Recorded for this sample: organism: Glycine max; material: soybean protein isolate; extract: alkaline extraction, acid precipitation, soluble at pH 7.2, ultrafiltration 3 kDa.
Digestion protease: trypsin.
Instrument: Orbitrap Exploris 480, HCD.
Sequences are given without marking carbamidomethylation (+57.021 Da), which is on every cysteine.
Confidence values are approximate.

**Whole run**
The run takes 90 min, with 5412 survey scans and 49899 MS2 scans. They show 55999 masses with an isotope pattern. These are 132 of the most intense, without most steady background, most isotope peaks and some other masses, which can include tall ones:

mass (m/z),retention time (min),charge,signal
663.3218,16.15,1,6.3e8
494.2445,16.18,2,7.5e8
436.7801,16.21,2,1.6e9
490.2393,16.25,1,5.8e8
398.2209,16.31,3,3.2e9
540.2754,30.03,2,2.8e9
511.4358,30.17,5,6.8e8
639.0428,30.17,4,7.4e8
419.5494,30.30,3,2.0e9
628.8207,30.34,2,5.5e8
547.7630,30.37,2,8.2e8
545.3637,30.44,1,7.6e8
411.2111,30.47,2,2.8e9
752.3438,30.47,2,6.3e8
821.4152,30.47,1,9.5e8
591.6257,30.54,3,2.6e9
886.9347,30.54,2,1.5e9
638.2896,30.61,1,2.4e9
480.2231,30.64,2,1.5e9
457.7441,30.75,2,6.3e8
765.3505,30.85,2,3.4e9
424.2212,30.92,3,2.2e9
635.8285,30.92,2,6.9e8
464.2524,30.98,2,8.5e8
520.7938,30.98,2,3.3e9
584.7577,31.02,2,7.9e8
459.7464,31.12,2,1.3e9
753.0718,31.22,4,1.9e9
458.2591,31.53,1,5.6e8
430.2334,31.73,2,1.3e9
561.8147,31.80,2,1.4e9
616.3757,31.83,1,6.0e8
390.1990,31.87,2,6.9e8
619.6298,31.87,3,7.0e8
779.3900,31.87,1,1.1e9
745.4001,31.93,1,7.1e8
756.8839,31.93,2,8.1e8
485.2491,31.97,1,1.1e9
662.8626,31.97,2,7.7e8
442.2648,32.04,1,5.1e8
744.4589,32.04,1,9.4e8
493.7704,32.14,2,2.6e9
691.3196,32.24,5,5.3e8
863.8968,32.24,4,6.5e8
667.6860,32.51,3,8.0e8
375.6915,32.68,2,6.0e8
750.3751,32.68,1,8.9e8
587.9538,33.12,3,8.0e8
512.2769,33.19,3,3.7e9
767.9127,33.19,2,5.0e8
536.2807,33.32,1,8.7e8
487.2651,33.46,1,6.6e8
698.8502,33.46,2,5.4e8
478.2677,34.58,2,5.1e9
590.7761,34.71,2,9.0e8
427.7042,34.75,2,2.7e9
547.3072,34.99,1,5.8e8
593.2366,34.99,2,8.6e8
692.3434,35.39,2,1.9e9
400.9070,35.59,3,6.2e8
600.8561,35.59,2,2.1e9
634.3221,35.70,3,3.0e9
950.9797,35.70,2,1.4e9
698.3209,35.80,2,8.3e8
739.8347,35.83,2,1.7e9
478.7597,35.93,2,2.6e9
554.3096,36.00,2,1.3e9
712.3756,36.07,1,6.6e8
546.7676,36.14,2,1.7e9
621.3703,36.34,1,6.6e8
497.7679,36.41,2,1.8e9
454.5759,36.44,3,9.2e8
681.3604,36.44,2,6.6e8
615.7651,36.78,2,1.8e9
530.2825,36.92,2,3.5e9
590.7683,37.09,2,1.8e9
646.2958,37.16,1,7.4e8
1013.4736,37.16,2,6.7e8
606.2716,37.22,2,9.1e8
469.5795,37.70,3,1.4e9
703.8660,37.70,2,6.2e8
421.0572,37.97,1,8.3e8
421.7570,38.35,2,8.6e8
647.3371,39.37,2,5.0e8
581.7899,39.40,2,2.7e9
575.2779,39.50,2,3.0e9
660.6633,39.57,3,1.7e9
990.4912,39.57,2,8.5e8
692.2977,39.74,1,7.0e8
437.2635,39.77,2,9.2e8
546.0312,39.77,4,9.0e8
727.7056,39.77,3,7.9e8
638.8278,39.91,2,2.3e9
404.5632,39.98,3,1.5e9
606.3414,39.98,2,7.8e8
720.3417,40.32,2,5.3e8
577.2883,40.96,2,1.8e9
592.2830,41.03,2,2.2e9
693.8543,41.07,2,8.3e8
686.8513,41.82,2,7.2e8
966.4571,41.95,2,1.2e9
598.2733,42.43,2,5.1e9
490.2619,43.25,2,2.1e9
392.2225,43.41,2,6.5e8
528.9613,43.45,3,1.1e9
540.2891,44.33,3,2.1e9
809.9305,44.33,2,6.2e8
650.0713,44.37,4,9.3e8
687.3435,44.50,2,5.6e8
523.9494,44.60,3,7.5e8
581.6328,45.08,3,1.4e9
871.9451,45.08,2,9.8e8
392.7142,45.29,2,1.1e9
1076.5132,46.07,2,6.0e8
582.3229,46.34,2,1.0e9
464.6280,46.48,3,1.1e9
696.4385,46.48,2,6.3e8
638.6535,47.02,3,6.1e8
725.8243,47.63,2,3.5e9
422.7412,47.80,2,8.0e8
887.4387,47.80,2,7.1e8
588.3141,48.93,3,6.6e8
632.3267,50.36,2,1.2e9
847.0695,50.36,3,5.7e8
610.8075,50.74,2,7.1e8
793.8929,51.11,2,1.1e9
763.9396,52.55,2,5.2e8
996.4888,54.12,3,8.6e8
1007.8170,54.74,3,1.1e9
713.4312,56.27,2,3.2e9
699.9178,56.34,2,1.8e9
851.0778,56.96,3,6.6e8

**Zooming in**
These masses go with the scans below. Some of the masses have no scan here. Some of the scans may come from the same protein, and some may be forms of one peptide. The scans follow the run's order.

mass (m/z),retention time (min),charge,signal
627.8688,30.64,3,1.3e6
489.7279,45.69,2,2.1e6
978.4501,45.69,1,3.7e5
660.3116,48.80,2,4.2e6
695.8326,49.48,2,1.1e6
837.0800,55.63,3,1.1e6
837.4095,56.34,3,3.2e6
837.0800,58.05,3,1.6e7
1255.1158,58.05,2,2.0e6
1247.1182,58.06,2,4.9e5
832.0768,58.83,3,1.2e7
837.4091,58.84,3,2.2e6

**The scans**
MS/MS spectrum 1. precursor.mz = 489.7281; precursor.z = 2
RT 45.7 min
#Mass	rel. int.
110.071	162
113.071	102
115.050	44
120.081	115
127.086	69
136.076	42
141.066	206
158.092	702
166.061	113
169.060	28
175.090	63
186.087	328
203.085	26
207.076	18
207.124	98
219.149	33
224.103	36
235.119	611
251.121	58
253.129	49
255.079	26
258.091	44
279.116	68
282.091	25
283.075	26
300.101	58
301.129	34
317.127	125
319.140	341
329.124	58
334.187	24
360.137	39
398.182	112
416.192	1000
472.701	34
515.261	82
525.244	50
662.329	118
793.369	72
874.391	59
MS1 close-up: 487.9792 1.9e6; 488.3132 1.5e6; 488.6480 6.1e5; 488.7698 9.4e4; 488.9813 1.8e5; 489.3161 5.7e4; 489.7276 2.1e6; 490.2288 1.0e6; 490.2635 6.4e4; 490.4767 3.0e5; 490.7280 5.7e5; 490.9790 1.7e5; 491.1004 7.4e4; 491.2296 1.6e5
Ion assignments:
- y2+ +HY, 319.140
- y3+ +P, 416.192
- y4+ +V, 515.261
- y5+ +F, 662.329
- y6+ +M, 793.369
- b2+ +NA, 186.087
- b3+ +M, 317.127
- y2-H2O+, 301.129
- y3-H2O+, 398.182
- b2-NH3+, 169.060
- b3-NH3+, 300.101
- a2+, 158.092
- internal AM-CO, 175.090
- internal AM, 203.085
- internal PH-CO, 207.124
- internal PH, 235.119
- internal MF-CO, 251.121
- internal MF, 279.116
- internal VPH, 334.187
- imm H, 110.071
- imm F, 120.081
- imm Y, 136.076
Sequences that fit:
1. NAMFVPHY [confident]

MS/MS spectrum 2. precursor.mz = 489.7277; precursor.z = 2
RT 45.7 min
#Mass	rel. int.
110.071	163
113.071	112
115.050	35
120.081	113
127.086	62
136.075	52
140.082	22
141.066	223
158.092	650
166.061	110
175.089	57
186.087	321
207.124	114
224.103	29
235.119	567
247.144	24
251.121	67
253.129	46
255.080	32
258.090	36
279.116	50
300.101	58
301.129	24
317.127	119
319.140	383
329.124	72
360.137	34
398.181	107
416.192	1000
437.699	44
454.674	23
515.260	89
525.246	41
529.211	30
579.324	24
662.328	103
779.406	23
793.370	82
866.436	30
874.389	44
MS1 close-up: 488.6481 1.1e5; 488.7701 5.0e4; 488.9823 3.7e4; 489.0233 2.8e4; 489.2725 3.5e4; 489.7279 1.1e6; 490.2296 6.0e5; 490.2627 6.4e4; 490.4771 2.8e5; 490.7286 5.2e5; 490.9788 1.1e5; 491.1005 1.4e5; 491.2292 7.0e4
Same precursor as scan 1 and at about the same time. Recurring here: scan 1's b2+, b3+, y2+, y3+, y4+, y5+ and y6+.
Ion assignments:
- y2+ +HY, 319.140
- y3+ +P, 416.192
- y4+ +V, 515.260
- y5+ +F, 662.328
- y6+ +M, 793.370
- b2+ +NA, 186.087
- b3+ +M, 317.127
- y2-H2O+, 301.129
- y3-H2O+, 398.181
- b3-NH3+, 300.101
- a2+, 158.092
- internal PH-CO, 207.124
- internal PH, 235.119
- internal FV, 247.144
- internal MF-CO, 251.121
- internal MF, 279.116
- imm H, 110.071
- imm F, 120.081
- imm Y, 136.075
Sequences that fit:
1. NAMFVPHY [confident]

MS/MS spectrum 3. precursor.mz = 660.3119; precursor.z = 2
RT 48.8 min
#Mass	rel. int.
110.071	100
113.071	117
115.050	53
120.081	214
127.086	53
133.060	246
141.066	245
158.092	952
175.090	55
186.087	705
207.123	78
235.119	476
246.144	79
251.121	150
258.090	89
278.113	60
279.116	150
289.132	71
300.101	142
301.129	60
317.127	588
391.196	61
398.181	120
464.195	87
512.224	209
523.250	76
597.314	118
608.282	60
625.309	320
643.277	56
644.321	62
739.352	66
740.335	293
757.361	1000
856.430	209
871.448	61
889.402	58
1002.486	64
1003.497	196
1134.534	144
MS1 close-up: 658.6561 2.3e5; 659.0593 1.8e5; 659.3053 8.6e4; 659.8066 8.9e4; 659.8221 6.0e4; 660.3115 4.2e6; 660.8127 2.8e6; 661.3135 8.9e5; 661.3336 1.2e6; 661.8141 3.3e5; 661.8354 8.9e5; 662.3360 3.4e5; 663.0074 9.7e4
Against scan 1, the neutral mass is about 341.17 Da heavier. The peaks in common include that scan's b2+ and b3+. Shifted by that mass: scan 1's y3+ to 757.361 (y6+ here), y4+ to 856.430 (y7+ here), y5+ to 1003.497 (y8+ here), y6+ to 1134.534 (y9+ here).
Ion assignments:
- y1+ +N, 133.060
- y2+ +L, 246.144
- y4+ +YN, 523.250
- y6+ +PH, 757.361
- y7+ +V, 856.430
- y8+ +F, 1003.497
- y9+ +M, 1134.534
- b2+ +NA, 186.087
- b3+ +M, 317.127
- b4+ +F, 464.195
- y1-H2O+, 115.050
- y5-NH3+, 643.277
- y6-NH3+, 740.335
- b3-NH3+, 300.101
- a2+, 158.092
- a3+, 289.132
- internal PH-CO, 207.123
- internal PH, 235.119
- internal MF-CO, 251.121
- internal YN, 278.113
- internal MF, 279.116
- internal HY, 301.129
- internal YNL, 391.196
- internal PHY, 398.181
- internal PHYN, 512.224
- internal PHYNL, 625.309
- imm H, 110.071
- imm F, 120.081
Sequences that fit:
1. NAMFVPHYNLN [confident]

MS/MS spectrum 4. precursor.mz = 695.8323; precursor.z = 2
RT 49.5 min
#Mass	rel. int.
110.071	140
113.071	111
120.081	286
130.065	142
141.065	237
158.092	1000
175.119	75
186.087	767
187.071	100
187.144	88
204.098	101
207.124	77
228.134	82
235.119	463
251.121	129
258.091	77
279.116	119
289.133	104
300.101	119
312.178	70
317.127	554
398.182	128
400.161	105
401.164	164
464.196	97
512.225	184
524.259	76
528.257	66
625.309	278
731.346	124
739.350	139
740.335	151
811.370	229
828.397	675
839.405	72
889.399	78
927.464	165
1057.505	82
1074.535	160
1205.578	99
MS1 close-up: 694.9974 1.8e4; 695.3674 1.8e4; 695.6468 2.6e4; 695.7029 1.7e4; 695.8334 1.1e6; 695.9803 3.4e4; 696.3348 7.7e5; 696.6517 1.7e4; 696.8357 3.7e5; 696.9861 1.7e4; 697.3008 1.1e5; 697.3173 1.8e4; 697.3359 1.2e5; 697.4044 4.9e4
Against scan 3, the neutral mass is about 71.04 Da heavier. The peaks in common include that scan's b2+, b3+ and b4+. Shifted by that mass: scan 3's y1+ to 204.098 (y2+ here), y6+ to 828.397 (y7+ here), y7+ to 927.464 (y8+ here), y8+ to 1074.535 (y9+ here), y9+ to 1205.578 (y10+ here).
Ion assignments:
- y2+ +NA, 204.098
- y6+, 731.346
- y7+ +P, 828.397
- y8+ +V, 927.464
- y9+ +F, 1074.535
- y10+ +M, 1205.578
- b2+ +NA, 186.087
- b3+ +M, 317.127
- b4+ +F, 464.196
- y2-NH3+, 187.071
- y7-NH3+, 811.370
- y9-NH3+, 1057.505
- b3-NH3+, 300.101
- a2+, 158.092
- a3+, 289.133
- internal PH-CO, 207.124
- internal NL, 228.134
- internal PH, 235.119
- internal MF-CO, 251.121
- internal MF, 279.116
- internal PHY, 398.182
- internal PHYN, 512.225
- internal HYNL, 528.257
- internal PHYNL, 625.309
- internal PHYNLN, 739.350
- imm H, 110.071
- imm F, 120.081
Sequences that fit:
1. NAMFVPHYNLNA [confident]

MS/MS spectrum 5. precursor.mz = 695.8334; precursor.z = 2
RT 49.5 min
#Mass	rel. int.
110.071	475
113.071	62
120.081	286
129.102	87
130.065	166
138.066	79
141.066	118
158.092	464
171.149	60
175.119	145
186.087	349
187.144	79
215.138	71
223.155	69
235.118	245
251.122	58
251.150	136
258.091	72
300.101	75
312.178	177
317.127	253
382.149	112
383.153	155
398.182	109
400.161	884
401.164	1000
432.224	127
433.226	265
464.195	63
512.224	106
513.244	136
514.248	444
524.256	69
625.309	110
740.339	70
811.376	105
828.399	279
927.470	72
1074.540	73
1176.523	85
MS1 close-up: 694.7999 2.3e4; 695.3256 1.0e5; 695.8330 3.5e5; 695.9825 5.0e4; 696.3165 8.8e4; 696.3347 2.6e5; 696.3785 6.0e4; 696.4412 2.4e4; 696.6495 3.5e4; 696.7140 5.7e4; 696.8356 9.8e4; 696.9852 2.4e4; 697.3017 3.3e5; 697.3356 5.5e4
Same precursor as scan 4 and at about the same time. Shared peaks include that scan's b2+, b3+, b4+, y7+, y8+ and y9+.
Ion assignments:
- y7+, 828.399
- y8+ +V, 927.470
- y9+ +F, 1074.540
- b2+ +NA, 186.087
- b3+ +M, 317.127
- b4+ +F, 464.195
- y7-NH3+, 811.376
- b3-NH3+, 300.101
- a2+, 158.092
- internal PHY, 398.182
- internal PHYN, 512.224
- internal PHYNL, 625.309
- imm H, 110.071
- imm F, 120.081
Sequences that fit:
1. NAMFVPHYNLNA [likely]

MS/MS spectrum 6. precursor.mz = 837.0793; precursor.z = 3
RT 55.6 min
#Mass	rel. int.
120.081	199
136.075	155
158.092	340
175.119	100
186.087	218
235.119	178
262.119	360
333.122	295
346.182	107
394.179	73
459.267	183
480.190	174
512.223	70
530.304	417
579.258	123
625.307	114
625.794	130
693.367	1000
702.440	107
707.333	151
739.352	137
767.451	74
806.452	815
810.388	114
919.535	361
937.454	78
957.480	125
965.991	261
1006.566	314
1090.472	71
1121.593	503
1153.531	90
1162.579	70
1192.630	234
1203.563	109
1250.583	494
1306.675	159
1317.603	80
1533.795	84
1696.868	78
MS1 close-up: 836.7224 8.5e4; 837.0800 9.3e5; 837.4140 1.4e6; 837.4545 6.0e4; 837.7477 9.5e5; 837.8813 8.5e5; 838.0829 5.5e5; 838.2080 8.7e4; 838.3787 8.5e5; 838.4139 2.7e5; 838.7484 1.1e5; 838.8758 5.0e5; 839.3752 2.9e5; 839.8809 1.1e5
Ion assignments:
- y1+ +R, 175.119
- y3+ +NG, 346.182
- y4+ +L, 459.267
- y5+ +A, 530.304
- y6+ +Y, 693.367
- y7+ +I, 806.452
- y8+ +I, 919.535
- y9+ +S, 1006.566
- y10+ +N[+0.9840], 1121.593
- y11+ +A, 1192.630
- y12+ +N, 1306.675
- y14+ +NL, 1533.795
- y15+ +Y, 1696.868
- y17++ +PH, 965.991
- y20++ +M[+15.9949]FV, 1162.579
- b2+ +NA, 186.087
- b3+ +M[+15.9949], 333.122
- b4+ +F, 480.190
- b5+ +V, 579.258
- b9+, 1090.472
- b10+ +L, 1203.563
- b11+ +N, 1317.603
- y17-NH3++, 957.480
- a2+, 158.092
- internal PH, 235.119
- internal M[+15.9949]FV, 394.179
- internal PHYN, 512.223
- internal PHYNL, 625.307
- internal PHYNLN, 739.352
- imm F, 120.081
- imm Y, 136.075
Sequences that fit:
1. NAM[+15.9949]FVPHYNLNAN[+0.9840]SIIYALNGR [confident]

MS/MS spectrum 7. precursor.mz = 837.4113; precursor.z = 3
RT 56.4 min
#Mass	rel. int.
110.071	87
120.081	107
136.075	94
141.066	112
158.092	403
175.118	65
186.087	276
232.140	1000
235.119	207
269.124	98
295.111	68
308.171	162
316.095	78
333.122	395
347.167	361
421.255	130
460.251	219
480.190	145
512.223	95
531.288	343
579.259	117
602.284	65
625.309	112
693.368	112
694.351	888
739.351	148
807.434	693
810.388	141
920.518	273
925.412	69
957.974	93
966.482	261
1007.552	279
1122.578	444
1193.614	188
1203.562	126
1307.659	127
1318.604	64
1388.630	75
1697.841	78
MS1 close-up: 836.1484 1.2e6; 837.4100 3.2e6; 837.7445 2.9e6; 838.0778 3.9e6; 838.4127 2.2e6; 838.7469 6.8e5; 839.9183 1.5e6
Relative to scan 6, this peptide measures about 1.00 Da heavier. Shared peaks include scan 6's b2+, b3+, b4+, b5+, b10+ and y1+. Moved by the same mass: scan 6's y5+ to 531.288, y6+ to 694.351, y7+ to 807.434, y8+ to 920.518, y9+ to 1007.552.
Ion assignments:
- y1+ +R, 175.118
- y2+ +G, 232.140
- y3+ +N[+0.9840], 347.167
- y4+ +L, 460.251
- y5+ +A, 531.288
- y6+ +Y, 694.351
- y7+ +I, 807.434
- y8+ +I, 920.518
- y9+ +S, 1007.552
- y10+ +N[+0.9840], 1122.578
- y11+ +A, 1193.614
- y12+ +N, 1307.659
- y15+ +YNL, 1697.841
- y17++ +PH, 966.482
- b2+ +NA, 186.087
- b3+ +M[+15.9949], 333.122
- b4+ +F, 480.190
- b5+ +V, 579.259
- b10+, 1203.562
- b10++, 602.284
- b12+ +NA, 1388.630
- y17-NH3++, 957.974
- b3-CH4SO+, 269.124
- b3-NH3+, 316.095
- a2+, 158.092
- internal PH, 235.119
- internal M[+15.9949]F, 295.111
- internal PHYN, 512.223
- internal PHYNL, 625.309
- internal PHYNLN, 739.351
- imm H, 110.071
- imm F, 120.081
- imm Y, 136.075
Sequences that fit:
1. NAM[+15.9949]FVPHYNLNAN[+0.9840]SIIYALN[+0.9840]GR [confident]

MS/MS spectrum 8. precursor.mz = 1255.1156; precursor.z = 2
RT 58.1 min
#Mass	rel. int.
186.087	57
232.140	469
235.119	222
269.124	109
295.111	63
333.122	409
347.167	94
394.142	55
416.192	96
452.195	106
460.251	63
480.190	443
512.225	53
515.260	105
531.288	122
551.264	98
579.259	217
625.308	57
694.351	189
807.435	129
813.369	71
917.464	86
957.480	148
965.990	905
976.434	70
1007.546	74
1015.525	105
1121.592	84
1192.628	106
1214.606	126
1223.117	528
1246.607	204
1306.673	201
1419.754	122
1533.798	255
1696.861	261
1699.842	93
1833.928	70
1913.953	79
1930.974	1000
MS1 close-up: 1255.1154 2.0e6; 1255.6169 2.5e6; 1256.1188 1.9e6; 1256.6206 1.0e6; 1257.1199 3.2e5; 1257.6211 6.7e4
The same neutral mass as scan 6, in a different charge state, but 2 min later. A modification may sit on another residue here, which would move the fragments between the two sites. Shared peaks include that scan's b4+, b5+, y10+, y11+, y12+, y14+, y15+ and y17++.
Ion assignments:
- y2+ +GR, 232.140
- y3+ +N[+0.9840], 347.167
- y4+ +L, 460.251
- y5+ +A, 531.288
- y6+ +Y, 694.351
- y7+ +I, 807.435
- y9+ +SI, 1007.546
- y10+ +N, 1121.592
- y11+ +A, 1192.628
- y12+ +N, 1306.673
- y13+ +L, 1419.754
- y14+ +N, 1533.798
- y15+ +Y, 1696.861
- y16+ +H, 1833.928
- y16++, 917.464
- y17+ +P, 1930.974
- y17++, 965.990
- y18++ +V, 1015.525
- b2+ +NA, 186.087
- b3+ +M[+15.9949], 333.122
- b4+ +F, 480.190
- b5+ +V, 579.259
- b7+ +PH, 813.369
- b8+ +Y, 976.434
- y17-NH3+, 1913.953
- y17-NH3++, 957.480
- b3-CH4SO+, 269.124
- b4-CH4SO+, 416.192
- b5-CH4SO+, 515.260
- a4+, 452.195
- a5+, 551.264
- prec-CH4SO++, 1223.117
- prec-NH3++, 1246.607
- internal PH, 235.119
- internal M[+15.9949]F, 295.111
- internal PHYN, 512.225
- internal PHYNL, 625.308
Sequences that fit:
1. NAM[+15.9949]FVPHYNLNANSIIYALN[+0.9840]GR [confident]

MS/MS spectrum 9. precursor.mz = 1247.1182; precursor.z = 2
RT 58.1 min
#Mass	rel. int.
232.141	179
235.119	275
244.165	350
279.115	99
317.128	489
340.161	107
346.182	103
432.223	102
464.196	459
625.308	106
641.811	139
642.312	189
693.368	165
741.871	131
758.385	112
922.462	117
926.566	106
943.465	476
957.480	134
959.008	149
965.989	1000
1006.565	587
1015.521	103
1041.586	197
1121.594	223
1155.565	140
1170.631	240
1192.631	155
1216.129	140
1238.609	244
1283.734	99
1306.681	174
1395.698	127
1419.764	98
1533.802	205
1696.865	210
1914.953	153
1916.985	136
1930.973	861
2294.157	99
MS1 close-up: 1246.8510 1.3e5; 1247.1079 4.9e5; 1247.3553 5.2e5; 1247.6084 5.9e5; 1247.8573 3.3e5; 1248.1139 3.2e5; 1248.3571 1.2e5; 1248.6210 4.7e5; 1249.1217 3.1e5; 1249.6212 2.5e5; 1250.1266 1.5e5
Relative to scan 6, this peptide measures about 15.99 Da lighter. Shared peaks include that scan's y6+, y9+, y10+, y11+, y12+, y14+, y15+ and y17++. Shifted by that mass: that scan's b3+ to 317.128, b4+ to 464.196.
Ion assignments:
- y2+ +GR, 232.141
- y3+ +N, 346.182
- y6+ +YAL, 693.368
- y9+ +SII, 1006.565
- y10+ +N[+0.9840], 1121.594
- y11+ +A, 1192.631
- y12+ +N, 1306.681
- y13+ +L, 1419.764
- y14+ +N, 1533.802
- y15+ +Y, 1696.865
- y17+ +PH, 1930.973
- y17++, 965.989
- y18++ +V, 1015.521
- b3+ +NAM, 317.128
- b4+ +F, 464.196
- y17-NH3++, 957.480
- b6-H2O+, 642.312
- prec-NH3++, 1238.609
- internal PH, 235.119
- internal MF, 279.115
- internal PHYNL, 625.308
Sequences that fit:
1. NAMFVPHYNLNAN[+0.9840]SIIYALNGR [confident]

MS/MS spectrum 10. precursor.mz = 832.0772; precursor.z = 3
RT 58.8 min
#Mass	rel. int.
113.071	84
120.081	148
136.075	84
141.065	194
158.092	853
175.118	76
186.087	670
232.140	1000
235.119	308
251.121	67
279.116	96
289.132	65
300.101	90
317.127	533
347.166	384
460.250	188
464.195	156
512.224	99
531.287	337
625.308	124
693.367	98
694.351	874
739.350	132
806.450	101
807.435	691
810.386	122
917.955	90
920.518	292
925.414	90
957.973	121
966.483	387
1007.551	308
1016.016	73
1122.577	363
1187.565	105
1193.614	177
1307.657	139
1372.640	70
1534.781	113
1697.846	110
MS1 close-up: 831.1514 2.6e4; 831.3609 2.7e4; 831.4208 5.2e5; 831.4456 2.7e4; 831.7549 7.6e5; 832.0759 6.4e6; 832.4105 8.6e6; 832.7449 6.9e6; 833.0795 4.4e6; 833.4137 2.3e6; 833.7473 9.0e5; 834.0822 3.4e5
Compared with scan 9, this peptide measures about 0.99 Da heavier. Recurring here: that scan's b3+, b4+ and y2+. Moved by the same mass: that scan's y3+ to 347.166, y6+ to 694.351, y9+ to 1007.551, y10+ to 1122.577, y11+ to 1193.614.
Ion assignments:
- y1+ +R, 175.118
- y2+ +G, 232.140
- y3+ +N[+0.9840], 347.166
- y4+ +L, 460.250
- y5+ +A, 531.287
- y6+ +Y, 694.351
- y7+ +I, 807.435
- y8+ +I, 920.518
- y9+ +S, 1007.551
- y10+ +N[+0.9840], 1122.577
- y11+ +A, 1193.614
- y12+ +N, 1307.657
- y14+ +NL, 1534.781
- y15+ +Y, 1697.846
- y16++ +H, 917.955
- y17++ +P, 966.483
- y18++ +V, 1016.016
- b2+ +NA, 186.087
- b3+ +M, 317.127
- b4+ +F, 464.195
- b10+, 1187.565
- b12+ +NA, 1372.640
- y17-NH3++, 957.973
- b3-NH3+, 300.101
- a2+, 158.092
- a3+, 289.132
- internal PH, 235.119
- internal MF-CO, 251.121
- internal MF, 279.116
- internal PHYN, 512.224
- internal PHYNL, 625.308
- internal PHYNLN, 739.350
- imm F, 120.081
- imm Y, 136.075
Sequences that fit:
1. NAMFVPHYNLNAN[+0.9840]SIIYALN[+0.9840]GR [confident]

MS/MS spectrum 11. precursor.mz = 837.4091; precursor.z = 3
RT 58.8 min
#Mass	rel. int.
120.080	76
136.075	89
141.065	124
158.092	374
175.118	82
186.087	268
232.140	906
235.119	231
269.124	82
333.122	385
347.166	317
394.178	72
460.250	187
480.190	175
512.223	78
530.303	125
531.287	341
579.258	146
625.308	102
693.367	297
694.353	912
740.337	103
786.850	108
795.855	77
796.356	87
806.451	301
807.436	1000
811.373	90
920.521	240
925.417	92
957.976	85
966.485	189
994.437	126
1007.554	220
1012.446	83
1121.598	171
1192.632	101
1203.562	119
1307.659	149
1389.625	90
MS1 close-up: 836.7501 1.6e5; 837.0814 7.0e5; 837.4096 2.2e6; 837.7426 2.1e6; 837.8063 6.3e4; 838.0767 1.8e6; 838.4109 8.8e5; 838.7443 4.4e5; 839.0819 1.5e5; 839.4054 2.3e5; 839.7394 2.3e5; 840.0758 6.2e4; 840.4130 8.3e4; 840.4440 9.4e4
The same precursor as scan 7, but 2 min later. A modification may sit on another residue here, which would move the fragments between the two sites. Shared peaks include scan 7's y4+, y5+, y6+, y7+, y8+, y9+, y12+ and y17++.
Ion assignments:
- y1+ +R, 175.118
- y2+ +G, 232.140
- y3+ +N[+0.9840], 347.166
- y4+ +L, 460.250
- y5+ +A, 531.287
- y6+ +Y, 694.353
- y7+ +I, 807.436
- y8+ +I, 920.521
- y9+ +S, 1007.554
- y10+ +N, 1121.598
- y11+ +A, 1192.632
- y12+ +N[+0.9840], 1307.659
- y17++, 966.485
- b2+ +NA, 186.087
- b3+ +M[+15.9949], 333.122
- b4+ +F, 480.190
- b5+ +V, 579.258
- b10+, 1203.562
- b12+ +N[+0.9840]A, 1389.625
- b14++ +NS, 795.855
- y17-NH3++, 957.976
- b3-CH4SO+, 269.124
- b14-H2O++, 786.850
- a2+, 158.092
- internal PH, 235.119
- internal M[+15.9949]FV, 394.178
- internal PHYN, 512.223
- internal PHYNL, 625.308
- internal PHYNLN[+0.9840], 740.337
- imm F, 120.080
- imm Y, 136.075
- b14++ isotope, 796.356
Sequences that fit:
1. NAM[+15.9949]FVPHYNLN[+0.9840]ANSIIYALN[+0.9840]GR [confident]

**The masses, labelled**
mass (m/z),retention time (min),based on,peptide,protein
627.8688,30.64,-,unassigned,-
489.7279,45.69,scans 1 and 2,NAMFVPHY,GY1 (or a close relative)
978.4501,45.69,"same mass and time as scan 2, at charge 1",NAMFVPHY,GY1 (or a close relative)
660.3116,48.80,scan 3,NAMFVPHYNLN,GY1 (or a close relative)
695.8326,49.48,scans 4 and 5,NAMFVPHYNLNA,GY1 (or a close relative)
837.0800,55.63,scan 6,NAM[+15.9949]FVPHYNLNAN[+0.9840]SIIYALNGR,GY1 (or a close relative)
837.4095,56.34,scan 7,NAM[+15.9949]FVPHYNLNAN[+0.9840]SIIYALN[+0.9840]GR,GY1 (or a close relative)
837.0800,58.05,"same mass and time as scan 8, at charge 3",NAM[+15.9949]FVPHYNLNANSIIYALN[+0.9840]GR,GY1 (or a close relative)
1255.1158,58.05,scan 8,NAM[+15.9949]FVPHYNLNANSIIYALN[+0.9840]GR,GY1 (or a close relative)
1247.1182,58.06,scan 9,NAMFVPHYNLNAN[+0.9840]SIIYALNGR,GY1 (or a close relative)
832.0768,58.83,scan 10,NAMFVPHYNLNAN[+0.9840]SIIYALN[+0.9840]GR,GY1 (or a close relative)
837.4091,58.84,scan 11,NAM[+15.9949]FVPHYNLN[+0.9840]ANSIIYALN[+0.9840]GR,GY1 (or a close relative)

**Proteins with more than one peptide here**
- Scans 1, 2, 3, 4, 6, 7, 8, 9, 10 and 11: 4 peptides of Glycinin G1 (GY1, P04776). These scans cover residues 367-388 of its 495 residues. Each could also come from a close relative. Scan 5 may belong here too.